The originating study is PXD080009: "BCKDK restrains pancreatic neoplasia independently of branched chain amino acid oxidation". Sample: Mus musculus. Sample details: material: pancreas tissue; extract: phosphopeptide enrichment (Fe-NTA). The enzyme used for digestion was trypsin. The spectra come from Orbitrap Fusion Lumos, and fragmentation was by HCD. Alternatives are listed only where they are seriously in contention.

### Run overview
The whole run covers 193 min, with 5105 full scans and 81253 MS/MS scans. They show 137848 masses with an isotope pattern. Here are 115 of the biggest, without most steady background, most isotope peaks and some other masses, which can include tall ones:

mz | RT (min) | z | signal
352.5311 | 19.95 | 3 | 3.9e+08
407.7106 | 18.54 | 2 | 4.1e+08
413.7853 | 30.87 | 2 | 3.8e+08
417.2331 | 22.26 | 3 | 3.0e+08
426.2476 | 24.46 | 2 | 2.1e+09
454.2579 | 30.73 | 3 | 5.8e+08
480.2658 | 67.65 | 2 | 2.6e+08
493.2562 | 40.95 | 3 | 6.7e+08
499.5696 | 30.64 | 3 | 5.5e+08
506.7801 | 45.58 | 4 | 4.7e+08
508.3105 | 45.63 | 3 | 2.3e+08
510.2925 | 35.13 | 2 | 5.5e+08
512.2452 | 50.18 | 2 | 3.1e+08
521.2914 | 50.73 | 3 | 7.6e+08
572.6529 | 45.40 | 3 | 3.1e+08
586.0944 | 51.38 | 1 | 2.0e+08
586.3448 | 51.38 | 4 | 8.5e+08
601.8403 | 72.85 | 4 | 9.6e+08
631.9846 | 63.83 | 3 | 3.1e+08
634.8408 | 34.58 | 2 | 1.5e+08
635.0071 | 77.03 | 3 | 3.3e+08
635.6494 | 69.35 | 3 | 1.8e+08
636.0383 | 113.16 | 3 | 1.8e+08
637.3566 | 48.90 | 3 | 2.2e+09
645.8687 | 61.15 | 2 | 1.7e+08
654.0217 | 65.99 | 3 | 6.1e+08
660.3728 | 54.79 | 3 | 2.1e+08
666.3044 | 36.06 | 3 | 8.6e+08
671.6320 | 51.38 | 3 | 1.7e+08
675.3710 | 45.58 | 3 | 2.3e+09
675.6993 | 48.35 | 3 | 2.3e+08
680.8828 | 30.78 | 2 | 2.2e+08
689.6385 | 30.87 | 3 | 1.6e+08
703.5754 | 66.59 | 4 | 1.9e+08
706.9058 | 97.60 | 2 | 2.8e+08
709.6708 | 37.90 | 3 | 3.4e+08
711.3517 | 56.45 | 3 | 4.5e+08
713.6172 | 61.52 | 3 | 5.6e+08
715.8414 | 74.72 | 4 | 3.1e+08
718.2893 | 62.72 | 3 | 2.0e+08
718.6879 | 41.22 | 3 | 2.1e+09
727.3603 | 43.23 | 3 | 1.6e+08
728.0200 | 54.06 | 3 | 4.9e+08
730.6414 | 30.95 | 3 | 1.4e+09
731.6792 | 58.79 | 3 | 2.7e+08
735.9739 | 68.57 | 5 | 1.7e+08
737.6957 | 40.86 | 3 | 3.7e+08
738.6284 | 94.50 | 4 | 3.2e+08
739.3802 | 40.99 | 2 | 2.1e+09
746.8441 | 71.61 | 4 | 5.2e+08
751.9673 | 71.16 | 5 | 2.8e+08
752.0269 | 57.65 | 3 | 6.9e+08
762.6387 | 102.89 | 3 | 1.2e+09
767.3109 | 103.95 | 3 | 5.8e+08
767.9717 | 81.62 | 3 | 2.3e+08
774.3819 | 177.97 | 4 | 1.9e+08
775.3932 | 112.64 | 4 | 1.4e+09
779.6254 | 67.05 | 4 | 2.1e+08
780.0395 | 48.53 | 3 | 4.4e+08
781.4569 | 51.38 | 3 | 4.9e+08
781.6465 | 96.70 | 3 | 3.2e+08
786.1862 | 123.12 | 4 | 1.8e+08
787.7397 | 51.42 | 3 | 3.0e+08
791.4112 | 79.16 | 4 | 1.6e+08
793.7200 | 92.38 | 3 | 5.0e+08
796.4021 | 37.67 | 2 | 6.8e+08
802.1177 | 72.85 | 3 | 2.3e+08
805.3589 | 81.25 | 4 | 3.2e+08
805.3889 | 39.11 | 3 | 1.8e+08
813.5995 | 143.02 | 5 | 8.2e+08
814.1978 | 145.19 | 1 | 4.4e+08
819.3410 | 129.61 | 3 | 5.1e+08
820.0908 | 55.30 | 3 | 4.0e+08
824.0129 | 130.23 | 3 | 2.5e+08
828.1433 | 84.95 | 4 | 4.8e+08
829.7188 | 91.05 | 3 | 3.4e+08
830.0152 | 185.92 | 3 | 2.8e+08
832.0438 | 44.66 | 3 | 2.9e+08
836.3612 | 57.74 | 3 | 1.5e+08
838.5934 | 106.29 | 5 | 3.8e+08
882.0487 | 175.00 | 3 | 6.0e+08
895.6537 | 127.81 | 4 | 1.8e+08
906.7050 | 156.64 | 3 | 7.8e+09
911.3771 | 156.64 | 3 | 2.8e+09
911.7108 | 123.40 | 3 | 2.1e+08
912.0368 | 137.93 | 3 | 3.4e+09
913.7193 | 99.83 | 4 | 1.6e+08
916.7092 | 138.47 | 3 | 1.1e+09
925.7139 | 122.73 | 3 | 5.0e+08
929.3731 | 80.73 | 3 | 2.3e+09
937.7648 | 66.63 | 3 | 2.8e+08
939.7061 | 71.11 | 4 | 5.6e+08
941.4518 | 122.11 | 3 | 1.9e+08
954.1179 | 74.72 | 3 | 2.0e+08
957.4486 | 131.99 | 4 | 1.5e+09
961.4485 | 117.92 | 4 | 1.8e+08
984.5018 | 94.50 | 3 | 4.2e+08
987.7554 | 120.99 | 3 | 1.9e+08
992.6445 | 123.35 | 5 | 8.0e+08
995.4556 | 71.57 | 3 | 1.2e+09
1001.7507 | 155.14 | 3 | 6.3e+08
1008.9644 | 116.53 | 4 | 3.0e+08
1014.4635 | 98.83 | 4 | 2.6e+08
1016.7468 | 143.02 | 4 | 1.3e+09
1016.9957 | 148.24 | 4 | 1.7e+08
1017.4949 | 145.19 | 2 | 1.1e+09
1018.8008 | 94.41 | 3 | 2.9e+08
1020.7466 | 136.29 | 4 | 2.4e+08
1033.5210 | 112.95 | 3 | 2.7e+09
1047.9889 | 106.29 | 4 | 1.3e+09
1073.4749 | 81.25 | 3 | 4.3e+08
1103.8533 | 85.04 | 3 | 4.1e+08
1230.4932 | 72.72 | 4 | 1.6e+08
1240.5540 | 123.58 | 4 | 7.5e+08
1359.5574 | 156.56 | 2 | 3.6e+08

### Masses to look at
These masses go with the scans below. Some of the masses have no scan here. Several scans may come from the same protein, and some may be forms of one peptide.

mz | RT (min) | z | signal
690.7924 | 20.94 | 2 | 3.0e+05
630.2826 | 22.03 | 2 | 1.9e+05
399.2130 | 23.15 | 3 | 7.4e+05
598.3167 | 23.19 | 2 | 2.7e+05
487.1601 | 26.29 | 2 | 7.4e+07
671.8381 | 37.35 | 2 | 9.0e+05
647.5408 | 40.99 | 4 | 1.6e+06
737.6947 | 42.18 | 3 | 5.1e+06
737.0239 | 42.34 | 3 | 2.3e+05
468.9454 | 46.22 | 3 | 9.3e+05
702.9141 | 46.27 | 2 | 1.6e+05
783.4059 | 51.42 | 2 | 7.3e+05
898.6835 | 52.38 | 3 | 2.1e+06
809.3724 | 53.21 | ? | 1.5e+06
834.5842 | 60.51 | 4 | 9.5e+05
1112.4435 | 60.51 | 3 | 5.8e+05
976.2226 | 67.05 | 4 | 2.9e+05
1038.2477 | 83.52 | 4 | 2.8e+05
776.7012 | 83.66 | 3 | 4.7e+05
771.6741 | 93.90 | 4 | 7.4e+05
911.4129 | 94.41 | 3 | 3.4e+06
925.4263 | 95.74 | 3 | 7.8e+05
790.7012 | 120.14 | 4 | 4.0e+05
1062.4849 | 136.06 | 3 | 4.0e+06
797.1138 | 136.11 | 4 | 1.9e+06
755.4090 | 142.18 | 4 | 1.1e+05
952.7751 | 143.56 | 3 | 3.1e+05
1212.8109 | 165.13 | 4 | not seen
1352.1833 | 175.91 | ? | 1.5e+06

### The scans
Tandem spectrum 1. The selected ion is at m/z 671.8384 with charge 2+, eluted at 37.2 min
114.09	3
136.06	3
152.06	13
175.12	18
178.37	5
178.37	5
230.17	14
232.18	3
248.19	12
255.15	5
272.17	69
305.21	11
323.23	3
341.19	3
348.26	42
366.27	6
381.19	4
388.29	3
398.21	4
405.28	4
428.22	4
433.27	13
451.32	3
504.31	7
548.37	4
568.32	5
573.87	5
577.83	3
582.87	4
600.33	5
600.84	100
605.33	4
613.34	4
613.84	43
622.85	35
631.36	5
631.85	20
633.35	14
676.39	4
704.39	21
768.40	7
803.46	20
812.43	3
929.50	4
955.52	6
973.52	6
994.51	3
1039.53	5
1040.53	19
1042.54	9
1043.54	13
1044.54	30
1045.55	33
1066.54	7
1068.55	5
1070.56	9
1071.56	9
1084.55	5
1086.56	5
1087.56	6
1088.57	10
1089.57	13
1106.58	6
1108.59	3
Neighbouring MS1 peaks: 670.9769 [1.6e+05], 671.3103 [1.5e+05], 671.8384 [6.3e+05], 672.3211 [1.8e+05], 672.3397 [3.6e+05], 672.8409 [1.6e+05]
Sequence: [TMTpro]-QAEAVTS[Phospho]PR
Assignment confidence: near certain
Other possibilities: -
Source protein: Tyrosine 3-monooxygenase (Th, P24529)
Identified fragments:
| m/z | ion |
|---|---|
| 175.12 | y1 |
| 255.15 | y2-NH3 |
| 272.17 | y2 |
| 305.21 | cleaved tag |
| 341.19 | y3-H3PO4 |
| 405.28 | a1 |
| 433.27 | b1 |
| 504.31 | b2 |
| 622.85 | precursor-H3PO4++ |
| 633.35 | b3 |
| 676.39 | a4 |
| 704.39 | b4 |
| 803.46 | b5 |
| 812.43 | y8-H3PO4 |
| 973.52 | b7-H3PO4 |

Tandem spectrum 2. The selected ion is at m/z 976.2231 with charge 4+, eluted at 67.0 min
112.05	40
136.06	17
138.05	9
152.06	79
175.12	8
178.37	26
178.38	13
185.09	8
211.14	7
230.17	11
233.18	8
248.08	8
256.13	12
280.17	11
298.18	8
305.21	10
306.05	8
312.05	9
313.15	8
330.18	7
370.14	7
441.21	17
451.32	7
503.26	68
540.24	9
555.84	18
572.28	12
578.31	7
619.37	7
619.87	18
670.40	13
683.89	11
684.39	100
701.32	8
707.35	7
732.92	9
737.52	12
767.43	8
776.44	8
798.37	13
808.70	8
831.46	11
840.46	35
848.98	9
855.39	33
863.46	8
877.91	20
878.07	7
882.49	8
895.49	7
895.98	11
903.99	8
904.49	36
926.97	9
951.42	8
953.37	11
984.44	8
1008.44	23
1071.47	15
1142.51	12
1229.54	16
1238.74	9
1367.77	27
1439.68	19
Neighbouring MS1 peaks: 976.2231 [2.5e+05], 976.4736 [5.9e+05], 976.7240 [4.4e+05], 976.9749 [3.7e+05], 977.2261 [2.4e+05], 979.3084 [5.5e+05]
Sequence: [TMTpro]-K[TMTpro]ANSTQEPSQQPASSGASPLSASEGPES[Phospho]PGSSR
Assignment confidence: near certain
Other possibilities: -
Source protein: PDZ and LIM domain protein 5 (Pdlim5, Q8CI51)
Identified fragments:
| m/z | ion |
|---|---|
| 175.12 | y1 |
| 185.09 | internal PS |
| 211.14 | internal PL |
| 256.13 | internal PAS |
| 280.17 | internal SPL-H2O |
| 298.18 | internal SPL |
| 305.21 | cleaved tag |
| 313.15 | internal PSQ |
| 441.21 | internal PSQQ |
| 503.26 | y5 |
| 555.84 | b5++ |
| 572.28 | y6-H3PO4 |
| 619.87 | b6++ |
| 684.39 | b7++ |
| 701.32 | y7-H3PO4 |
| 732.92 | b8++ |
| 737.52 | b1 |
| 767.43 | b9-H2O++ |
| 776.44 | b9++ |
| 798.37 | y8-H3PO4 |
| 831.46 | b10-H2O++ |
| 840.46 | b10++ |
| 855.39 | y9-H3PO4 |
| 895.49 | b11-H2O++ |
| 895.98 | b11-NH3++ |
| 904.49 | b11++ |
| 953.37 | y9 |
| 984.44 | y10-H3PO4 |
| 1071.47 | y11-H3PO4 |
| 1142.51 | y12-H3PO4 |
| 1229.54 | y13-H3PO4 |
| 1238.74 | b6 |
| 1367.77 | b7 |
| 1439.68 | y15-H3PO4 |

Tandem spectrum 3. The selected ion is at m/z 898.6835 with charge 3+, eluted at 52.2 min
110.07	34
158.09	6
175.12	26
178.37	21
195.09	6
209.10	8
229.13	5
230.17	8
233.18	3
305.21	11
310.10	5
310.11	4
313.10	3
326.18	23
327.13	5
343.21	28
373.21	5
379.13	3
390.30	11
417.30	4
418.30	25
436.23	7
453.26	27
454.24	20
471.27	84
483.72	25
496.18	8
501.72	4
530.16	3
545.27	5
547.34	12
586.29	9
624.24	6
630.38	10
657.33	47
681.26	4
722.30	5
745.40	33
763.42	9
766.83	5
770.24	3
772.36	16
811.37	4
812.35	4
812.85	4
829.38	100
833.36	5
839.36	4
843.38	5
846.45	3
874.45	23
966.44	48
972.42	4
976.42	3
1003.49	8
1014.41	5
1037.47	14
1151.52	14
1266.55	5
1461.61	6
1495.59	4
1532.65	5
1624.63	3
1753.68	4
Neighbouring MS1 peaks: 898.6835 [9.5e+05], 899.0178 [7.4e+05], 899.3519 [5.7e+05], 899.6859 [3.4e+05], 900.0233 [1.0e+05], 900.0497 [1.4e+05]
Sequence: [TMTpro]-IET[Phospho]DEES[Phospho]C[Carbamidomethyl]DNAHGDADQPAR
Assignment confidence: near certain
Other possibilities: -
Source protein: Remodeling and spacing factor 1 (Rsf1, E9PWW9)
Identified fragments:
| m/z | ion |
|---|---|
| 110.07 | imm. H |
| 158.09 | y1-NH3 |
| 175.12 | y1 |
| 195.09 | internal HG |
| 209.10 | internal AH |
| 229.13 | y2-NH3 |
| 305.21 | cleaved tag |
| 310.11 | internal HGD |
| 326.18 | y3-NH3 |
| 343.21 | y3 |
| 390.30 | a1 |
| 418.30 | b1 |
| 453.26 | y4-H2O |
| 454.24 | y4-NH3 |
| 471.27 | y4 |
| 483.72 | y9++ |
| 547.34 | b2 |
| 586.29 | y5 |
| 630.38 | b3-H3PO4 |
| 657.33 | y6 |
| 745.40 | b4-H3PO4 |
| 772.36 | y7 |
| 811.37 | y8-H2O |
| 812.35 | y8-NH3 |
| 829.38 | y8 |
| 843.38 | b4 |
| 874.45 | b5-H3PO4 |
| 966.44 | y9 |
| 972.42 | b5 |
| 1003.49 | b6-H3PO4 |
| 1037.47 | y10 |
| 1151.52 | y11 |
| 1266.55 | y12 |
| 1495.59 | y14-H3PO4 |
| 1624.63 | y15-H3PO4 |
| 1753.68 | y16-H3PO4 |

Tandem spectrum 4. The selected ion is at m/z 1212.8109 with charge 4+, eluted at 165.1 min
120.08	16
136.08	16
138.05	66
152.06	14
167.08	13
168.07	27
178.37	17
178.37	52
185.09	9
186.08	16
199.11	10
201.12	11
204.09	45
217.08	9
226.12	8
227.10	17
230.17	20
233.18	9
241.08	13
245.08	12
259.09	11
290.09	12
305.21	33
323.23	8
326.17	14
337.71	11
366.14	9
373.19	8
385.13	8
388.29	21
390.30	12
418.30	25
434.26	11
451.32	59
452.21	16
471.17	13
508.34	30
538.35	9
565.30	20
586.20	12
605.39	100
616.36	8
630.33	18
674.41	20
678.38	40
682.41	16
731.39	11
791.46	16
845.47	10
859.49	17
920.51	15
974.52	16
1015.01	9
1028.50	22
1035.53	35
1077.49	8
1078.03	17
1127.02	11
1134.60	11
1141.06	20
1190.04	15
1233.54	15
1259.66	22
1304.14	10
Sequence: [TMTpro]-IES[Phospho]DEEEDFENK[TMTpro]VGS[Phospho]PLDYSLVDLPSTNGQS[Phospho]PGK[TMTpro]
Assignment confidence: toss-up
Other possibilities: [TMTpro]-IES[Phospho]DEEEDFENK[TMTpro]VGSPLDYSLVDLPS[Phospho]TNGQS[Phospho]PGK[TMTpro] (long shot); [TMTpro]-IES[Phospho]DEEEDFENK[TMTpro]VGSPLDYS[Phospho]LVDLPSTNGQS[Phospho]PGK[TMTpro] (long shot); [TMTpro]-IES[Phospho]DEEEDFENK[TMTpro]VGSPLDYSLVDLPST[Phospho]NGQS[Phospho]PGK[TMTpro] (long shot)
Source protein: Remodeling and spacing factor 1 (Rsf1, E9PWW9)
Identified fragments under the best match:
| m/z | ion |
|---|---|
| 120.08 | imm. F |
| 136.08 | imm. Y |
| 305.21 | cleaved tag |
| 326.17 | internal PLD |
| 337.71 | y4-H3PO4++ |
| 390.30 | a1 |
| 418.30 | b1 |
| 451.32 | y1 |
| 508.34 | y2 |
| 605.39 | y3 |
| 616.36 | b3-H3PO4 |
| 674.41 | y4-H3PO4 |
| 731.39 | b4-H3PO4 |
| 859.49 | y6-H3PO4 |
| 1015.01 | y16-H2O++ |
| 1028.50 | b12-H3PO4++ |
| 1077.49 | b12++ |
| 1078.03 | b13-H3PO4++ |
| 1127.02 | b13++ |
| 1190.04 | b15-H3PO4++ |
| 1233.54 | b8-H3PO4 |

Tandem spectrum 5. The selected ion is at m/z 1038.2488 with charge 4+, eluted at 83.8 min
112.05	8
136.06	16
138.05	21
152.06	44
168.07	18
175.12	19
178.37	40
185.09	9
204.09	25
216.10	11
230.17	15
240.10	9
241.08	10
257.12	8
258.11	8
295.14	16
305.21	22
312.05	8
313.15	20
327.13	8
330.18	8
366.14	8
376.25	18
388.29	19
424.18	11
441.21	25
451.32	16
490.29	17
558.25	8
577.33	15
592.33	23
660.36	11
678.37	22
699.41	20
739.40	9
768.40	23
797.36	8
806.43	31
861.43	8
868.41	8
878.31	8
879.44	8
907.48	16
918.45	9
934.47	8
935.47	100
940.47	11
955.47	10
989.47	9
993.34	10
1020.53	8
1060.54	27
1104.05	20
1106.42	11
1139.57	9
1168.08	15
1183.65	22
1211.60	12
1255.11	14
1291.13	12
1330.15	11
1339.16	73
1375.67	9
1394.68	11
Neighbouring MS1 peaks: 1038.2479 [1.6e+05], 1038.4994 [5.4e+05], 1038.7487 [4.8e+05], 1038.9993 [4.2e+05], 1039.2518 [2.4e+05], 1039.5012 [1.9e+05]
Sequence: [TMTpro]-ANSTQEPSQQPASSGASPLSASEGPES[Phospho]PGSSRPSVAGLR
Assignment confidence: very likely
Other possibilities: -
Source protein: PDZ and LIM domain protein 5 (Pdlim5, Q8CI51)
Identified fragments:
| m/z | ion |
|---|---|
| 175.12 | y1 |
| 185.09 | internal PS |
| 216.10 | internal SQ |
| 240.10 | internal QE-H2O |
| 257.12 | internal QQ |
| 258.11 | internal QE |
| 295.14 | internal PSQ-H2O |
| 305.21 | cleaved tag |
| 313.15 | internal PSQ |
| 376.25 | b1 |
| 441.21 | internal PSQQ |
| 490.29 | b2 |
| 577.33 | b3 |
| 592.33 | y12++ |
| 660.36 | b4-H2O |
| 678.37 | b4 |
| 699.41 | y7 |
| 768.40 | y16-H3PO4++ |
| 806.43 | b5 |
| 907.48 | a6 |
| 918.45 | b6-NH3 |
| 935.47 | b6 |
| 955.47 | y20-H3PO4++ |
| 1060.54 | y22-H3PO4++ |
| 1104.05 | y23-H3PO4++ |
| 1139.57 | y24-H3PO4++ |
| 1168.08 | y25-H3PO4++ |
| 1183.65 | y12 |
| 1211.60 | y26-H3PO4++ |
| 1255.11 | y27-H3PO4++ |
| 1339.16 | y29-H3PO4++ |
| 1375.67 | b10 |

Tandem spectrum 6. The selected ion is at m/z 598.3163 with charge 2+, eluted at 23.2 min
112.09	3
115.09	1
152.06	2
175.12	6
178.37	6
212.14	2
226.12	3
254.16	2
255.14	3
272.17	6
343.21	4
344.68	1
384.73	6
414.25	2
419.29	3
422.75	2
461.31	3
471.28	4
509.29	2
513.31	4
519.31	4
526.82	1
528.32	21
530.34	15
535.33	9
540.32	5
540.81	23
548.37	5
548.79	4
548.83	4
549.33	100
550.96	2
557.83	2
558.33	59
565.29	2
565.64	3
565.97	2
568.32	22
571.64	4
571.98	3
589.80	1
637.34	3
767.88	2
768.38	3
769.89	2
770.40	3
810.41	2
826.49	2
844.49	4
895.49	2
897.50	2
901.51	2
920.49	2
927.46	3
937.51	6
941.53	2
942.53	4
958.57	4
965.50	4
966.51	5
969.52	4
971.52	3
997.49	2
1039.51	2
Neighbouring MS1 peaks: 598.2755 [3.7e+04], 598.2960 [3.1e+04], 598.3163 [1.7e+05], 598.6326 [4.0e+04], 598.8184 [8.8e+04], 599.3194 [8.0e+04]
Sequence: [TMTpro]-RS[Phospho]PGAAPR
Assignment confidence: near certain
Other possibilities: -
Source protein: Intron Large complex component GCFC2 (Gcfc2, Q8BKT3)
Identified fragments:
| m/z | ion |
|---|---|
| 112.09 | imm. R-NH3 |
| 175.12 | y1 |
| 226.12 | internal PGA |
| 254.16 | y2-H2O |
| 255.14 | y2-NH3 |
| 272.17 | y2 |
| 343.21 | y3 |
| 414.25 | y4 |
| 461.31 | b1 |
| 530.34 | b2-H3PO4 |
| 549.33 | precursor-H3PO4++ |
| 568.32 | y6 |
| 589.80 | precursor-NH3++ |
| 637.34 | y7-H3PO4 |
| 826.49 | b6-H3PO4 |

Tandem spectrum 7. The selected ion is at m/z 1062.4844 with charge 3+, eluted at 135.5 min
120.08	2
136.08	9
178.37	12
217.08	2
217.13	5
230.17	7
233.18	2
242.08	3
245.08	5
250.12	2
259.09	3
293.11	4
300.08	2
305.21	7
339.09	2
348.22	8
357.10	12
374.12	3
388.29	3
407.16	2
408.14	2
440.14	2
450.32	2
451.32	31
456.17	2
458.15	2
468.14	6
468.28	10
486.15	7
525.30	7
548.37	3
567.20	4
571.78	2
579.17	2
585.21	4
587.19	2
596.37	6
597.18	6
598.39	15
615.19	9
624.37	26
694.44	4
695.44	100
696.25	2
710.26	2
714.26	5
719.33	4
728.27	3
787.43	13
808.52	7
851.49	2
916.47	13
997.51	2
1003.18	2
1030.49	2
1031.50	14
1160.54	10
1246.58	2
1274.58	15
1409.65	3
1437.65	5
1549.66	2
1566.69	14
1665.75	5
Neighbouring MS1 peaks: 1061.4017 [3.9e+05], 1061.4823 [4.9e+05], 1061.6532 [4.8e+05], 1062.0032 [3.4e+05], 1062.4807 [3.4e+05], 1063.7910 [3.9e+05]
Sequence: [TMTpro]-YGVYEDENYEVGS[Phospho]DDEEIPFK[TMTpro]
Assignment confidence: near certain
Other possibilities: -
Source protein: Ring finger protein 113A1 (Rnf113a1, Q8R3P8)
Identified fragments:
| m/z | ion |
|---|---|
| 120.08 | imm. F |
| 136.08 | imm. Y |
| 217.08 | internal ED-CO |
| 245.08 | internal ED |
| 259.09 | internal EE |
| 293.11 | internal YE |
| 305.21 | cleaved tag |
| 348.22 | y3++ |
| 374.12 | internal EDE |
| 407.16 | internal ENY |
| 408.14 | internal YED |
| 451.32 | y1 |
| 468.28 | b1 |
| 525.30 | b2 |
| 596.37 | a3 |
| 598.39 | y2 |
| 624.37 | b3 |
| 695.44 | y3 |
| 787.43 | b4 |
| 808.52 | y4 |
| 916.47 | b5 |
| 1031.50 | b6 |
| 1160.54 | b7 |
| 1246.58 | a8 |
| 1274.58 | b8 |
| 1409.65 | a9 |
| 1437.65 | b9 |
| 1549.66 | b10-NH3 |
| 1566.69 | b10 |
| 1665.75 | b11 |

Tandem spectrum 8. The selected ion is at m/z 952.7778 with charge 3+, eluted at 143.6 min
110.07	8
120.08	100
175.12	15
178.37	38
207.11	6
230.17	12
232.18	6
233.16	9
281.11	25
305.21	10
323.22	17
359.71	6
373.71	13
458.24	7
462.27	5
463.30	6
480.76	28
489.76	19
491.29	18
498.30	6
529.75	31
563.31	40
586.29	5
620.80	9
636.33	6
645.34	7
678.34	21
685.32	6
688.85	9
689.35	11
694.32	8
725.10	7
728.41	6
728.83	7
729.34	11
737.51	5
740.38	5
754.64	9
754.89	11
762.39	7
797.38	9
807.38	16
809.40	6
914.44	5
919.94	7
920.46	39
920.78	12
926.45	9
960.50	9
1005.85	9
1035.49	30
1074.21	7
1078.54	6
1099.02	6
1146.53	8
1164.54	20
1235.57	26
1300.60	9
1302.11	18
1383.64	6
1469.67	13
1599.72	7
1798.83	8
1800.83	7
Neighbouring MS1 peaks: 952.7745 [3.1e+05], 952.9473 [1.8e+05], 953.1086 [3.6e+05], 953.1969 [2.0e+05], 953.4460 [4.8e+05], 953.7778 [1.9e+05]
Sequence: [TMTpro]-S[Phospho]RSEVDLSESFAEDLEDTSSIR
Assignment confidence: toss-up
Other possibilities: [TMTpro]-SRS[Phospho]EVDLSESFAEDLEDTSSIR (toss-up)
Source protein: Synaptotagmin-like protein 5 (Sytl5, Q80T23)
Identified fragments under the best match:
| m/z | ion |
|---|---|
| 120.08 | imm. F |
| 175.12 | y1 |
| 305.21 | cleaved tag |
| 373.71 | b4-H3PO4++ |
| 462.27 | y4 |
| 480.76 | b6-H3PO4++ |
| 529.75 | b6++ |
| 563.31 | y5 |
| 586.29 | b7++ |
| 620.80 | b8-H2O++ |
| 645.34 | b9-H3PO4++ |
| 678.34 | y6 |
| 685.32 | b9-H2O++ |
| 688.85 | b10-H3PO4++ |
| 689.35 | b10-H3PO4++ isotope |
| 694.32 | b9++ |
| 728.83 | b10-H2O++ |
| 729.34 | b10-H2O++ isotope |
| 762.39 | b11-H3PO4++ |
| 807.38 | y7 |
| 919.94 | b14-H3PO4++ |
| 920.46 | y8 |
| 960.50 | b6-H3PO4 |
| 1035.49 | y9 |
| 1146.53 | y10-H2O |
| 1164.54 | y10 |
| 1235.57 | y11 |
| 1469.67 | y13 |
| 1798.83 | y16 |

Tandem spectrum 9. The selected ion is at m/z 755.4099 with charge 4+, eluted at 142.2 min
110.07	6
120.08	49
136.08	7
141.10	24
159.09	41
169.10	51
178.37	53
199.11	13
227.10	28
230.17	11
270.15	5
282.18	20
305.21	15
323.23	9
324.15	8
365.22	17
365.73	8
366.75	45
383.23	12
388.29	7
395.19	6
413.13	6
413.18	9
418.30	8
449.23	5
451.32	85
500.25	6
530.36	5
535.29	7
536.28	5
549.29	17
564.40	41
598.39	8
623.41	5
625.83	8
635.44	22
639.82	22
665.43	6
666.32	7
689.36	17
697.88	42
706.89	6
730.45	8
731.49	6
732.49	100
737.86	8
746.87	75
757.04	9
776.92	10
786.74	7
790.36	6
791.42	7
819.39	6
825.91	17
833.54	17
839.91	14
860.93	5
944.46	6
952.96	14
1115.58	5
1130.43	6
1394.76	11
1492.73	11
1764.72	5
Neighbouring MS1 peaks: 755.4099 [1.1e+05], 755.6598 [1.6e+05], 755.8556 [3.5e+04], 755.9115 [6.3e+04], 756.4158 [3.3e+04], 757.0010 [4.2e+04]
Sequence: [TMTpro]-RSS[Phospho]ISTVYVDWPEPALTPAIK[TMTpro]
Assignment confidence: toss-up
Other possibilities: [TMTpro]-RS[Phospho]SISTVYVDWPEPALTPAIK[TMTpro] (long shot); [TMTpro]-RSSIS[Phospho]TVYVDWPEPALTPAIK[TMTpro] (long shot)
Source protein: Claudin-23 (Cldn23, Q9D7D7)
Identified fragments under the best match:
| m/z | ion |
|---|---|
| 136.08 | imm. Y |
| 141.10 | internal PA-CO |
| 159.09 | imm. W |
| 169.10 | internal PA |
| 199.11 | internal TP |
| 227.10 | internal PE |
| 270.15 | internal TPA |
| 282.18 | internal PAL |
| 305.21 | cleaved tag |
| 324.15 | internal PEP |
| 365.73 | b4-H3PO4++ |
| 366.75 | y4++ |
| 383.23 | internal PALT |
| 395.19 | internal PEPA |
| 413.18 | internal WPE |
| 449.23 | b5-H2O++ |
| 451.32 | y1 |
| 549.29 | b7-H2O++ |
| 564.40 | y2 |
| 635.44 | y3 |
| 639.82 | b8++ |
| 689.36 | b9++ |
| 697.88 | b10-H3PO4++ |
| 730.45 | b4-H3PO4 |
| 732.49 | y4 |
| 737.86 | b10-H2O++ |
| 746.87 | b10++ |
| 833.54 | y5 |
| 839.91 | b11++ |
| 952.96 | b13++ |
| 1115.58 | b7 |
| 1394.76 | b10-H3PO4 |
| 1492.73 | b10 |

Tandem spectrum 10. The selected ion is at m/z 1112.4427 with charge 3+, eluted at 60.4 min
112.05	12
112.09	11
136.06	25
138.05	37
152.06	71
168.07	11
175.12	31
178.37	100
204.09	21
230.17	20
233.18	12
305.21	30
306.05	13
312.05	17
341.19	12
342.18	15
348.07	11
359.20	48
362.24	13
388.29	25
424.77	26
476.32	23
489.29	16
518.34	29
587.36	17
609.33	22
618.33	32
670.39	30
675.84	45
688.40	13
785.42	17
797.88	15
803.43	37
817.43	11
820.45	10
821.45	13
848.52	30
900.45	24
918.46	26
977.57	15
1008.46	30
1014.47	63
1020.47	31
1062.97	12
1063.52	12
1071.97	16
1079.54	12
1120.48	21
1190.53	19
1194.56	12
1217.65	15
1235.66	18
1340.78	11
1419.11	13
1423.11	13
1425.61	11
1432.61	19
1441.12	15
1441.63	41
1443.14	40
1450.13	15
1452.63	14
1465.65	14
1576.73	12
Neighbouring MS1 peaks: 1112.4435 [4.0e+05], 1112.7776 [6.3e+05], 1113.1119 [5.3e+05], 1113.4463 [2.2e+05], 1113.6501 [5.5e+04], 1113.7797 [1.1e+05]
Sequence: [TMTpro]-GRS[Phospho]TDDY[Phospho]S[Phospho]EADEDDEEEGK[TMTpro]PSR
Assignment confidence: likely
Other possibilities: [TMTpro]-GRST[Phospho]DDY[Phospho]S[Phospho]EADEDDEEEGK[TMTpro]PSR (long shot)
Source protein: Remodeling and spacing factor 1 (Rsf1, E9PWW9)
Identified fragments under the best match:
| m/z | ion |
|---|---|
| 112.09 | imm. R-NH3 |
| 175.12 | y1 |
| 305.21 | cleaved tag |
| 341.19 | y3-H2O |
| 342.18 | y3-NH3 |
| 359.20 | y3 |
| 362.24 | b1 |
| 424.77 | y5++ |
| 489.29 | y6++ |
| 518.34 | b2 |
| 587.36 | b3-H3PO4 |
| 609.33 | y8-H2O++ |
| 618.33 | y8++ |
| 675.84 | y9++ |
| 688.40 | b4-H3PO4 |
| 797.88 | y11++ |
| 803.43 | b5-H3PO4 |
| 848.52 | y5 |
| 918.46 | b6-H3PO4 |
| 977.57 | y6 |
| 1217.65 | y8-H2O |
| 1235.66 | y8 |
| 1576.73 | y11-H2O |

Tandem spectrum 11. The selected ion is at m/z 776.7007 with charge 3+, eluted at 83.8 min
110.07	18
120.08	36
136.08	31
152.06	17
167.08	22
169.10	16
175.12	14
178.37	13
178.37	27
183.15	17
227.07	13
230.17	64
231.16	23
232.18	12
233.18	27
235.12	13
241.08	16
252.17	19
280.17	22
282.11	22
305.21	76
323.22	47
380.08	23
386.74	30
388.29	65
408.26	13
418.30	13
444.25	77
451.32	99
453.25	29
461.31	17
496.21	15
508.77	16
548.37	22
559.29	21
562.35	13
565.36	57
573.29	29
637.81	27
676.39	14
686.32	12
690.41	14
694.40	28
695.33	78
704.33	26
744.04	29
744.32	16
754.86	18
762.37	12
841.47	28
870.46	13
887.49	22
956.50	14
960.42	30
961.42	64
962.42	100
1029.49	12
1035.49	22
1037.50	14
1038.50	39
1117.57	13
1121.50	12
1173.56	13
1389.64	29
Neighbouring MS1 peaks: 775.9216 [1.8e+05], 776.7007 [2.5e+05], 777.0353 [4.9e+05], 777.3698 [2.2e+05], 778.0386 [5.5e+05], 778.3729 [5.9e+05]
Sequence: [TMTpro]-RIES[Phospho]DEEEDFENK[TMTpro]
Assignment confidence: near certain
Other possibilities: -
Source protein: Remodeling and spacing factor 1 (Rsf1, E9PWW9)
Identified fragments:
| m/z | ion |
|---|---|
| 120.08 | imm. F |
| 231.16 | b1++ |
| 305.21 | cleaved tag |
| 386.74 | b4-H3PO4++ |
| 444.25 | b5-H3PO4++ |
| 451.32 | y1 |
| 461.31 | b1 |
| 508.77 | b6-H3PO4++ |
| 565.36 | y2 |
| 573.29 | b7-H3PO4++ |
| 637.81 | b8-H3PO4++ |
| 676.39 | y3-H2O |
| 694.40 | y3 |
| 695.33 | b9-H3PO4++ |
| 744.04 | precursor-H3PO4+++ |
| 744.32 | b9++ |
| 841.47 | y4 |
| 887.49 | b5-H3PO4 |
| 956.50 | y5 |
| 1389.64 | b9-H3PO4 |

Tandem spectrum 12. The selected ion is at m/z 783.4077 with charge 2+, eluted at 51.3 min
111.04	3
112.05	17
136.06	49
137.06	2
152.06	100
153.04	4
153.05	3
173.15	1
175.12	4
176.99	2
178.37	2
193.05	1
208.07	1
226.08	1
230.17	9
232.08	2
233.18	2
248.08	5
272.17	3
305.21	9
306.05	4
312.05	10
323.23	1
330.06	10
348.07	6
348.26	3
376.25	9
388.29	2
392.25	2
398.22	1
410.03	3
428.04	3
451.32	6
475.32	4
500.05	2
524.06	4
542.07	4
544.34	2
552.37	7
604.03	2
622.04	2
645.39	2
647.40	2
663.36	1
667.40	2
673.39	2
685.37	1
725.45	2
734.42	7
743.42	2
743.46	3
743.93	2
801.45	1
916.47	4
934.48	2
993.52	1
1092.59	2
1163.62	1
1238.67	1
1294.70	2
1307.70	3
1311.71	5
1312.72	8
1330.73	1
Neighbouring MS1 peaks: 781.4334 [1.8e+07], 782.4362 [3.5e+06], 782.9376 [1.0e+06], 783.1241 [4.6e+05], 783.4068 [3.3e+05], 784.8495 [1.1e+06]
Sequence: [TMTpro]-AVS[Phospho]EQDTK[TMTpro]
Assignment confidence: very likely
Other possibilities: -
Source protein: Tyrosine 3-monooxygenase (Th, P24529)
Identified fragments:
| m/z | ion |
|---|---|
| 305.21 | cleaved tag |
| 348.26 | a1 |
| 376.25 | b1 |
| 451.32 | y1 |
| 475.32 | b2 |
| 544.34 | b3-H3PO4 |
| 552.37 | y2 |
| 667.40 | y3 |
| 673.39 | b4-H3PO4 |
| 734.42 | precursor-H3PO4++ |
| 801.45 | b5-H3PO4 |
| 916.47 | b6-H3PO4 |
| 993.52 | y6-H3PO4 |
| 1092.59 | y7-H3PO4 |

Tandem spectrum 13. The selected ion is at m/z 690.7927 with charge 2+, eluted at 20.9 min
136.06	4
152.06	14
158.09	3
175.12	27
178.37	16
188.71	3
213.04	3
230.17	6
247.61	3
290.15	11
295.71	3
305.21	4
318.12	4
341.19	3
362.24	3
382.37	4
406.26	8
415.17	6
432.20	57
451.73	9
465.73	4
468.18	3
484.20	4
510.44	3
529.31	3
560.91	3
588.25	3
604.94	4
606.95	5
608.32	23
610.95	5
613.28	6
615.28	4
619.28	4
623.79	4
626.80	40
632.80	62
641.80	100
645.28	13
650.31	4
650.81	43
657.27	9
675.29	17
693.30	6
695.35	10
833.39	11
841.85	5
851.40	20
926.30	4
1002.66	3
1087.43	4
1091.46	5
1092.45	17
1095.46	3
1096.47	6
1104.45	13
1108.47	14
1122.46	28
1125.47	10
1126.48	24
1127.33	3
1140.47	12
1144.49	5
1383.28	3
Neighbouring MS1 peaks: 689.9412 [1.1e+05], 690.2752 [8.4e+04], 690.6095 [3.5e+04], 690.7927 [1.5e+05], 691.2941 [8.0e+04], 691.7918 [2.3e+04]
Sequence: [TMTpro]-TSDSSS[Phospho]PC[Carbamidomethyl]R
Assignment confidence: very likely
Other possibilities: [TMTpro]-TSDSS[Phospho]SPC[Carbamidomethyl]R (long shot)
Source protein: Zinc finger protein 592 (Znf592, Q8BHZ4)
Identified fragments under the best match:
| m/z | ion |
|---|---|
| 158.09 | y1-NH3 |
| 175.12 | y1 |
| 305.21 | cleaved tag |
| 318.12 | y2-NH3 |
| 406.26 | b1 |
| 415.17 | y3-NH3 |
| 432.20 | y3 |
| 588.25 | y5-H3PO4 |
| 608.32 | b3 |
| 641.80 | precursor-H3PO4++ |
| 675.29 | y6-H3PO4 |
| 695.35 | b4 |
| 851.40 | b6-H3PO4 |

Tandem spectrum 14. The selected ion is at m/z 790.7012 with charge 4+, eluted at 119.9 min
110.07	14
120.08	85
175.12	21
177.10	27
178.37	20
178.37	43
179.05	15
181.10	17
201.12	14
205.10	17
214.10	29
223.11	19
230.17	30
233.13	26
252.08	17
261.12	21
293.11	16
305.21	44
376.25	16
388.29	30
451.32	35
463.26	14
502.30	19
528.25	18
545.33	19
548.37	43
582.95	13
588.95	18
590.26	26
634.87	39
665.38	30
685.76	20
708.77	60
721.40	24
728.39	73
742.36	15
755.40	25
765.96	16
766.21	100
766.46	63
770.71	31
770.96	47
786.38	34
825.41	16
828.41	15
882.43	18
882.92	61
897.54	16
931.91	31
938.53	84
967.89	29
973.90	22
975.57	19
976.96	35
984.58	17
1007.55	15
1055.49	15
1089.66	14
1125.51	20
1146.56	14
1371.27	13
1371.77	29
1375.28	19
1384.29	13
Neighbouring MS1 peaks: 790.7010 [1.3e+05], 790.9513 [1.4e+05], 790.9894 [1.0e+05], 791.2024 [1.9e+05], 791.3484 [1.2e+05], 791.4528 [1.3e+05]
Sequence: [TMTpro]-TSIDK[TMTpro]DIQK[TMTpro]LS[Phospho]PIPEEVVR
Assignment confidence: very likely
Other possibilities: -
Source protein: Remodeling and spacing factor 1 (Rsf1, E9PWW9)
Identified fragments:
| m/z | ion |
|---|---|
| 175.12 | y1 |
| 305.21 | cleaved tag |
| 502.30 | y4 |
| 634.87 | b6++ |
| 685.76 | b10+++ |
| 721.40 | b4 |
| 728.39 | y6 |
| 766.21 | precursor-H3PO4++++ |
| 766.46 | precursor-H3PO4++++ isotope |
| 897.54 | y13-H3PO4++ |
| 938.53 | y8 |
| 1007.55 | y9-H3PO4 |

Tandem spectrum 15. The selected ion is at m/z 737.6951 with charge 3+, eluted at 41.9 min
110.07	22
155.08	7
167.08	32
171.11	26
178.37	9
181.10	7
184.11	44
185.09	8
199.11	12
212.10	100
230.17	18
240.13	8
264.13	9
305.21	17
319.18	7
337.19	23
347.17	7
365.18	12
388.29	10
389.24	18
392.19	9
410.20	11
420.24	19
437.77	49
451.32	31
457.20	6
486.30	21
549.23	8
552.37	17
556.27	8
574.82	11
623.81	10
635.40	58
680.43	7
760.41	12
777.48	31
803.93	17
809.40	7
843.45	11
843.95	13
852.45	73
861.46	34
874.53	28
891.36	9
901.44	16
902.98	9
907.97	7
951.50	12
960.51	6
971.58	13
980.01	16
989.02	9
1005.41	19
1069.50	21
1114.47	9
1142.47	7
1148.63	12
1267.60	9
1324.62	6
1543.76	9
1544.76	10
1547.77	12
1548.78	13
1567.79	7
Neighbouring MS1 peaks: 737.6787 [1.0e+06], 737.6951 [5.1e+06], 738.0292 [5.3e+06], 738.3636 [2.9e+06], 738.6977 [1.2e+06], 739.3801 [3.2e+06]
Sequence: [TMTpro]-N[Deamidated]GS[Phospho]DDNNHPPPQTK[TMTpro] at M+1
Assignment confidence: toss-up
Other possibilities: [TMTpro]-NGS[Phospho]DDNNHPPPQTK[TMTpro] at M+2 (long shot)
Source protein: Protein FAM104A (Vcf1, Q3TY58), if the peptide is right
Identified fragments under the best match:
| m/z | ion |
|---|---|
| 110.07 | imm. H |
| 305.21 | cleaved tag |
| 389.24 | y4++ |
| 420.24 | b1 |
| 437.77 | y5++ |
| 451.32 | y1 |
| 486.30 | y6++ |
| 552.37 | y2 |
| 680.43 | y3 |
| 777.48 | y4 |
| 874.53 | y5 |
| 971.58 | y6 |
| 1548.78 | y11-H2O |

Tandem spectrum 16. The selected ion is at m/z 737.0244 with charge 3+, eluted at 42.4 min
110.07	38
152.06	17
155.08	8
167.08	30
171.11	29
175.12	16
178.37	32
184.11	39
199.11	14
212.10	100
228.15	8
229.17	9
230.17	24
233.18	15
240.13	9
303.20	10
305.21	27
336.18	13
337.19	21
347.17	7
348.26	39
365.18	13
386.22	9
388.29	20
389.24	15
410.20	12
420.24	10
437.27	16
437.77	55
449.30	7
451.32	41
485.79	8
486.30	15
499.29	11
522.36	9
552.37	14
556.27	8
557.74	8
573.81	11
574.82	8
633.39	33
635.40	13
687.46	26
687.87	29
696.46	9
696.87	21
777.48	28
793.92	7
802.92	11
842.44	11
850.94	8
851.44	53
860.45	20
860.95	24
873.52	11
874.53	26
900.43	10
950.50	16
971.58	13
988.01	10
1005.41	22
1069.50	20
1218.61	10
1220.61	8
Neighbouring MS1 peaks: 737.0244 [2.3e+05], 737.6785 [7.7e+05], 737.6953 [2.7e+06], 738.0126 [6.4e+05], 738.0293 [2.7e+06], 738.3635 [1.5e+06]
Sequence: [TMTpro]-NGS[Phospho]DDNNHPPPQTK[TMTpro]
Assignment confidence: very likely
Other possibilities: -
Source protein: Protein FAM104A (Vcf1, Q3TY58)
Identified fragments:
| m/z | ion |
|---|---|
| 110.07 | imm. H |
| 305.21 | cleaved tag |
| 389.24 | y4++ |
| 437.77 | y5++ |
| 451.32 | y1 |
| 486.30 | y6++ |
| 552.37 | y2 |
| 777.48 | y4 |
| 874.53 | y5 |
| 971.58 | y6 |

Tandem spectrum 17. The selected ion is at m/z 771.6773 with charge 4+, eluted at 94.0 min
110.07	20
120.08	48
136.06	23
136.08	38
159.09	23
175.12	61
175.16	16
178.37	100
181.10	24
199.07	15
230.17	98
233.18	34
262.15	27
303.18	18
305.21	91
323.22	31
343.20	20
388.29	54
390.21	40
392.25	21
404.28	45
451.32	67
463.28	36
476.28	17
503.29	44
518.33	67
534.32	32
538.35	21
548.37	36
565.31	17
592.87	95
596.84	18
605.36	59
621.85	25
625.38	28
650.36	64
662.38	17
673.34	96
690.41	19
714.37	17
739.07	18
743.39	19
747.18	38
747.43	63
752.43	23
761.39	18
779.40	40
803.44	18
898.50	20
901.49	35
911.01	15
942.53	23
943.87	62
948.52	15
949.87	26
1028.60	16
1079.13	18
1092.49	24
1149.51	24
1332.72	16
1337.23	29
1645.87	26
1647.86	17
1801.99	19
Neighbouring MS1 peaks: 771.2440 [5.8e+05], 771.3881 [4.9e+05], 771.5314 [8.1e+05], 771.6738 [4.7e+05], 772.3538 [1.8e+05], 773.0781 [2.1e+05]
Sequence: [TMTpro]-SAAAFK[TMTpro]PVGS[Phospho]TSVK[TMTpro]SPSWQR
Assignment confidence: long shot
Other possibilities: [TMTpro]-SAAAFK[TMTpro]PVGSTS[Phospho]VK[TMTpro]SPSWQR (long shot); [TMTpro]-SAAAFK[TMTpro]PVGSTSVK[TMTpro]S[Phospho]PSWQR (long shot); [TMTpro]-SAAAFK[TMTpro]PVGST[Phospho]SVK[TMTpro]SPSWQR (long shot)
Source protein: PDZ and LIM domain protein 5 (Pdlim5, Q8CI51)
Identified fragments under the best match:
| m/z | ion |
|---|---|
| 120.08 | imm. F |
| 159.09 | imm. W |
| 175.12 | y1 |
| 303.18 | y2 |
| 305.21 | cleaved tag |
| 392.25 | b1 |
| 463.28 | b2 |
| 534.32 | b3 |
| 592.87 | b6++ |
| 596.84 | y7++ |
| 605.36 | b4 |
| 673.34 | y5 |
| 747.18 | precursor-H3PO4++++ |
| 747.43 | precursor-H3PO4++++ isotope |
| 752.43 | b5 |
| 803.44 | y12-H3PO4++ |
| 901.49 | y14-H3PO4++ |
| 1801.99 | y14-H3PO4 |

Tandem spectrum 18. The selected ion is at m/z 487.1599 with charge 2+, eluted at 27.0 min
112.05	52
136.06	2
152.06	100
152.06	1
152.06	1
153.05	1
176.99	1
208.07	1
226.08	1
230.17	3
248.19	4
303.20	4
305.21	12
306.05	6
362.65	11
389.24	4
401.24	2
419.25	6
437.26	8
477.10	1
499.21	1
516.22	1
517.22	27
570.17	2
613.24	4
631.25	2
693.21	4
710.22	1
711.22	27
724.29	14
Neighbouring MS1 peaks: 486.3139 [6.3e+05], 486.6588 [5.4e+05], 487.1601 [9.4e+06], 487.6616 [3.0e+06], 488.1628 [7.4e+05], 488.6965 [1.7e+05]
Sequence: not identified

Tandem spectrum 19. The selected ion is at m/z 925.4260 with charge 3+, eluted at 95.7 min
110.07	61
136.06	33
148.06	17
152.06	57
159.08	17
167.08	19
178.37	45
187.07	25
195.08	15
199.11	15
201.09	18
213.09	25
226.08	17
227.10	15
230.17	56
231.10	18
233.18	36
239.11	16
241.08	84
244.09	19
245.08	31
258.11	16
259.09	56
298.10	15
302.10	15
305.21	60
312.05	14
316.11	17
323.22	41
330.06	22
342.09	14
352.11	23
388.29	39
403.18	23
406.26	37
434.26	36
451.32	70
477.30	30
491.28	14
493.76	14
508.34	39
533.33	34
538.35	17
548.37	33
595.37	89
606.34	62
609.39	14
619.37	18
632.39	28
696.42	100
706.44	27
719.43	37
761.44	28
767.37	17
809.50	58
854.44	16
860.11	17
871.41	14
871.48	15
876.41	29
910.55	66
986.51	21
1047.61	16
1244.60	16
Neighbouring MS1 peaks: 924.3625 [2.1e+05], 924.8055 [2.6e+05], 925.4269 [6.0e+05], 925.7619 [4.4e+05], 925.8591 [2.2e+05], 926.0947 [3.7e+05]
Sequence: [TMTpro]-TAELS[Phospho]T[Phospho]DEEEGTHTLTGSK[TMTpro]
Assignment confidence: toss-up
Other possibilities: [TMTpro]-TAELS[Phospho]TDEEEGT[Phospho]HTLTGSK[TMTpro] (long shot); [TMTpro]-TAELST[Phospho]DEEEGT[Phospho]HTLTGSK[TMTpro] (long shot)
Source protein: Intron Large complex component GCFC2 (Gcfc2, Q8BKT3)
Identified fragments under the best match:
| m/z | ion |
|---|---|
| 110.07 | imm. H |
| 298.10 | internal EEG-H2O |
| 305.21 | cleaved tag |
| 316.11 | internal EEG |
| 406.26 | b1 |
| 451.32 | y1 |
| 477.30 | b2 |
| 538.35 | y2 |
| 595.37 | y3 |
| 606.34 | b3 |
| 696.42 | y4 |
| 719.43 | b4 |
| 809.50 | y5 |
| 910.55 | y6 |
| 1047.61 | y7 |

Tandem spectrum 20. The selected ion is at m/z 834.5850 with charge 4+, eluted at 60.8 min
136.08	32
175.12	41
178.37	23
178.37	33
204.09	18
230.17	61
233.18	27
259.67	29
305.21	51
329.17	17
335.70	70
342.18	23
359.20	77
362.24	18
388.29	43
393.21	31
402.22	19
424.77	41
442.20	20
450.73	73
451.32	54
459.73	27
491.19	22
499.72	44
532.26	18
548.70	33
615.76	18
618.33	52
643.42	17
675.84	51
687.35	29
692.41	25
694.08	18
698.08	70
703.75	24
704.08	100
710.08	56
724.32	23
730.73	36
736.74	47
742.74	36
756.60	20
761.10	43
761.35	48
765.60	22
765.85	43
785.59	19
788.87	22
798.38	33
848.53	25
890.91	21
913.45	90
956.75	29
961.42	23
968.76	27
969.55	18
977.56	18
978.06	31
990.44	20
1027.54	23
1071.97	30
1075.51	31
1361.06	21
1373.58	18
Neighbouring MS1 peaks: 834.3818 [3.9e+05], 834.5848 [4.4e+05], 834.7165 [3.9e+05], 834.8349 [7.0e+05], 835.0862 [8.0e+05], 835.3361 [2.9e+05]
Sequence: [TMTpro]-GRS[Phospho]T[Phospho]DDYS[Phospho]EADEDDEEEGK[TMTpro]PSR
Assignment confidence: toss-up
Other possibilities: [TMTpro]-GRS[Phospho]T[Phospho]DDY[Phospho]SEADEDDEEEGK[TMTpro]PSR (long shot)
Source protein: Remodeling and spacing factor 1 (Rsf1, E9PWW9)
Identified fragments under the best match:
| m/z | ion |
|---|---|
| 136.08 | imm. Y |
| 175.12 | y1 |
| 259.67 | b2++ |
| 305.21 | cleaved tag |
| 342.18 | y3-NH3 |
| 359.20 | y3 |
| 362.24 | b1 |
| 424.77 | y5++ |
| 442.20 | b5-H3PO4++ |
| 491.19 | b5++ |
| 499.72 | b6-H3PO4++ |
| 532.26 | y11+++ |
| 548.70 | b6++ |
| 618.33 | y8++ |
| 675.84 | y9++ |
| 788.87 | y11-H2O++ |
| 848.53 | y5 |
| 890.91 | y13++ |
| 977.56 | y6 |

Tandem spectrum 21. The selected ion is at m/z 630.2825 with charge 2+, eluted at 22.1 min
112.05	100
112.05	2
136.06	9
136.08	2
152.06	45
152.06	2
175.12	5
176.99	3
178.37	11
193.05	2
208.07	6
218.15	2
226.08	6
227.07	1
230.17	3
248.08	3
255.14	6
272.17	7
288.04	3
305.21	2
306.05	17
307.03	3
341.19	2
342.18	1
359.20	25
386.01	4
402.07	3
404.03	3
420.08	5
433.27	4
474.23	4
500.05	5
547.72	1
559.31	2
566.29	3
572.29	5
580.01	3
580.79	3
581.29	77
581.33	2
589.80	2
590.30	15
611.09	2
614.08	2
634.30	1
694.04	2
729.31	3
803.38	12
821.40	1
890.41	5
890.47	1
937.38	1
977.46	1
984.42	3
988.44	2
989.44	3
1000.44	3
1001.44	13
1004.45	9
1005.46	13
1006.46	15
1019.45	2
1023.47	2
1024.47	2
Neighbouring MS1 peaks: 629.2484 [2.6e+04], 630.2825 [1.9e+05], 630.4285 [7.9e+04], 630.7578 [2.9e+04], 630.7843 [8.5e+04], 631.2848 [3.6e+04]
Sequence: [TMTpro]-QGS[Phospho]EDSPR
Assignment confidence: near certain
Other possibilities: -
Source protein: Isoform 2 of Calcium/calmodulin-dependent protein kinase kinase 2 (Camkk2, Q8C078-2)
Identified fragments:
| m/z | ion |
|---|---|
| 175.12 | y1 |
| 255.14 | y2-NH3 |
| 272.17 | y2 |
| 305.21 | cleaved tag |
| 341.19 | y3-H2O |
| 342.18 | y3-NH3 |
| 359.20 | y3 |
| 433.27 | b1 |
| 474.23 | y4 |
| 559.31 | b3-H3PO4 |
| 581.29 | precursor-H3PO4++ |
| 729.31 | y7-H3PO4 |
| 803.38 | b5-H3PO4 |
| 890.41 | b6-H3PO4 |

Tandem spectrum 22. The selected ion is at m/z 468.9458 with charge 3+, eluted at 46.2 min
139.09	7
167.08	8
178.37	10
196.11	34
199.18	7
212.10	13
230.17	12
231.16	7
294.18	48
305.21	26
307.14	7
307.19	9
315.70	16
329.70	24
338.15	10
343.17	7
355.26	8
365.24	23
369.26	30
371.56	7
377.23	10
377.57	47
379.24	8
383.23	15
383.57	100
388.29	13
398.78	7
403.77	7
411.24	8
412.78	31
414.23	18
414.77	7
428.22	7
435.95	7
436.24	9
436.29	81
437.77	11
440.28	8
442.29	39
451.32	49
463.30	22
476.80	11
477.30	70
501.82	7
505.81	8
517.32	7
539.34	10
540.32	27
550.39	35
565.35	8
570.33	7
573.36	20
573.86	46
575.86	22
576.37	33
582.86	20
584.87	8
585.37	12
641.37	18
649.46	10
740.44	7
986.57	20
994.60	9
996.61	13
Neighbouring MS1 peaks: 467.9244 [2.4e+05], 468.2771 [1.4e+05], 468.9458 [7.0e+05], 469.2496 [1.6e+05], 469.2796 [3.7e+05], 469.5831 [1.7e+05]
Sequence: [TMTpro]-RGS[Phospho]AVVK[TMTpro]
Assignment confidence: near certain
Other possibilities: -
Source protein: Potassium voltage-gated channel subfamily KQT member 1 (Kcnq1, P97414)
Identified fragments:
| m/z | ion |
|---|---|
| 231.16 | b1++ |
| 294.18 | b3-H3PO4++ |
| 305.21 | cleaved tag |
| 329.70 | b4-H3PO4++ |
| 343.17 | b3++ |
| 379.24 | b5-H3PO4++ |
| 428.22 | b5++ |
| 436.29 | precursor-H3PO4+++ |
| 451.32 | y1 |
| 550.39 | y2 |
| 649.46 | y3 |

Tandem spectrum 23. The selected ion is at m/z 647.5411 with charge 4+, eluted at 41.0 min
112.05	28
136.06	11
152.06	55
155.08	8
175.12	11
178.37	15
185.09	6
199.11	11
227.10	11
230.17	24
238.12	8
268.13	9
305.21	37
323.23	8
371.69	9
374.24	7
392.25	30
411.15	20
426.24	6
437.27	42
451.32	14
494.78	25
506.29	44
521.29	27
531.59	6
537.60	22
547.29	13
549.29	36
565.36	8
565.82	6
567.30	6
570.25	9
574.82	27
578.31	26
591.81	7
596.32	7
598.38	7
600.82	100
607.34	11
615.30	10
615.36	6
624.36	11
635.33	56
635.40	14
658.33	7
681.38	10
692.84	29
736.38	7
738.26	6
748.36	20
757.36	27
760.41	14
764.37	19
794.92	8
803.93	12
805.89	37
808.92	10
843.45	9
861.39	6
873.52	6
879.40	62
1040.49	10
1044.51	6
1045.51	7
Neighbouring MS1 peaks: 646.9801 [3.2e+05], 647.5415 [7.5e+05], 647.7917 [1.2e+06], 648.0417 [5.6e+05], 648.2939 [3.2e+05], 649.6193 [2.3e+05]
Sequence: [TMTpro]-SNEEDPES[Phospho]DPDDHEK[TMTpro]R
Assignment confidence: near certain
Other possibilities: -
Source protein: Intron Large complex component GCFC2 (Gcfc2, Q8BKT3)
Identified fragments:
| m/z | ion |
|---|---|
| 175.12 | y1 |
| 199.11 | internal PE-CO |
| 227.10 | internal PE |
| 305.21 | cleaved tag |
| 392.25 | b1 |
| 437.27 | y4++ |
| 494.78 | y5++ |
| 506.29 | b2 |
| 570.25 | y11+++ |
| 591.81 | y7-H2O++ |
| 600.82 | y7++ |
| 607.34 | a3 |
| 635.33 | b3 |
| 658.33 | y8++ |
| 692.84 | y9-H3PO4++ |
| 736.38 | a4 |
| 757.36 | y10-H3PO4++ |
| 764.37 | b4 |
| 805.89 | y11-H3PO4++ |
| 861.39 | b5-H2O |
| 873.52 | y4 |
| 879.40 | b5 |

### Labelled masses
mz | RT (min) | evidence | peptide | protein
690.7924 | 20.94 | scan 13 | [TMTpro]-TSDSSS[Phospho]PC[Carbamidomethyl]R (site uncertain) | Znf592
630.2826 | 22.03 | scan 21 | [TMTpro]-QGS[Phospho]EDSPR | Camkk2
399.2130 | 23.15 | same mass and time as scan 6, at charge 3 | [TMTpro]-RS[Phospho]PGAAPR | Gcfc2
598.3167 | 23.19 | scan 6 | [TMTpro]-RS[Phospho]PGAAPR | Gcfc2
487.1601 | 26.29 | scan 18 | no label | -
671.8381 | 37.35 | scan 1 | [TMTpro]-QAEAVTS[Phospho]PR | Th
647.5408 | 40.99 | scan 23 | [TMTpro]-SNEEDPES[Phospho]DPDDHEK[TMTpro]R | Gcfc2
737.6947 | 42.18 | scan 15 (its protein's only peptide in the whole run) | [TMTpro]-N[Deamidated]GS[Phospho]DDNNHPPPQTK[TMTpro] at M+1 (only a guess) | Vcf1, if the peptide is right (rests on one peptide)
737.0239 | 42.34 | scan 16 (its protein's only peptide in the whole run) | [TMTpro]-NGS[Phospho]DDNNHPPPQTK[TMTpro] | Vcf1 (rests on one peptide)
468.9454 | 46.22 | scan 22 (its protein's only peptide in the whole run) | [TMTpro]-RGS[Phospho]AVVK[TMTpro] | Kcnq1 (rests on one peptide)
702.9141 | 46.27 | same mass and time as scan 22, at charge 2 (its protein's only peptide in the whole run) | [TMTpro]-RGS[Phospho]AVVK[TMTpro] | Kcnq1 (rests on one peptide)
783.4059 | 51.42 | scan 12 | [TMTpro]-AVS[Phospho]EQDTK[TMTpro] | Th
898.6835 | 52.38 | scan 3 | [TMTpro]-IET[Phospho]DEES[Phospho]C[Carbamidomethyl]DNAHGDADQPAR | Rsf1
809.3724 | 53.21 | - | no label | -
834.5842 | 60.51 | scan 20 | [TMTpro]-GRS[Phospho]T[Phospho]DDYS[Phospho]EADEDDEEEGK[TMTpro]PSR (site uncertain) | Rsf1
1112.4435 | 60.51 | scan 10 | [TMTpro]-GRS[Phospho]TDDY[Phospho]S[Phospho]EADEDDEEEGK[TMTpro]PSR (site uncertain) | Rsf1
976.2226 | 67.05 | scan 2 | [TMTpro]-K[TMTpro]ANSTQEPSQQPASSGASPLSASEGPES[Phospho]PGSSR | Pdlim5
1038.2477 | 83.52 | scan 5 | [TMTpro]-ANSTQEPSQQPASSGASPLSASEGPES[Phospho]PGSSRPSVAGLR | Pdlim5
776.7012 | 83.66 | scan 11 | [TMTpro]-RIES[Phospho]DEEEDFENK[TMTpro] | Rsf1
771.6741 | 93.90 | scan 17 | [TMTpro]-SAAAFK[TMTpro]PVGS[Phospho]TSVK[TMTpro]SPSWQR (site uncertain) | Pdlim5
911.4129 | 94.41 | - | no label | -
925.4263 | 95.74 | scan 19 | [TMTpro]-TAELS[Phospho]T[Phospho]DEEEGTHTLTGSK[TMTpro] (site uncertain) | Gcfc2
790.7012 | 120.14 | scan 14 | [TMTpro]-TSIDK[TMTpro]DIQK[TMTpro]LS[Phospho]PIPEEVVR | Rsf1
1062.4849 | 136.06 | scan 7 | [TMTpro]-YGVYEDENYEVGS[Phospho]DDEEIPFK[TMTpro] | Rnf113a1
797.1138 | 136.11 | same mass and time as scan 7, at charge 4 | [TMTpro]-YGVYEDENYEVGS[Phospho]DDEEIPFK[TMTpro] | Rnf113a1
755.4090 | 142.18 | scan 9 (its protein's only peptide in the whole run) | [TMTpro]-RSS[Phospho]ISTVYVDWPEPALTPAIK[TMTpro] (site uncertain) | Cldn23 (rests on one peptide)
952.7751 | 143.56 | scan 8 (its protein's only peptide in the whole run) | [TMTpro]-S[Phospho]RSEVDLSESFAEDLEDTSSIR (site uncertain) | Sytl5 (rests on one peptide)
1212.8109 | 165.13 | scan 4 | [TMTpro]-IES[Phospho]DEEEDFENK[TMTpro]VGS[Phospho]PLDYSLVDLPSTNGQS[Phospho]PGK[TMTpro] (site uncertain) | Rsf1
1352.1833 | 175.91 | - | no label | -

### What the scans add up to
- Scans 1 and 12: 2 peptides of Tyrosine 3-monooxygenase (Th, P24529). These scans cover residues 17-33 of its 498 residues.
- Scans 2, 5 and 17: 3 peptides of PDZ and LIM domain protein 5 (Pdlim5, Q8CI51). These scans cover residues 305-364 of its 591 residues.
- Scans 3, 4, 10, 11, 14 and 20: 5 peptides of Remodeling and spacing factor 1 (Rsf1, E9PWW9). These scans cover residues 598-616, 1279-1300, 1306-1325 and 1344-1378 of its 1441 residues.
- Scans 6, 19 and 23: 3 peptides of Intron Large complex component GCFC2 (Gcfc2, Q8BKT3). These scans cover residues 65-72, 81-99 and 162-177 of its 769 residues.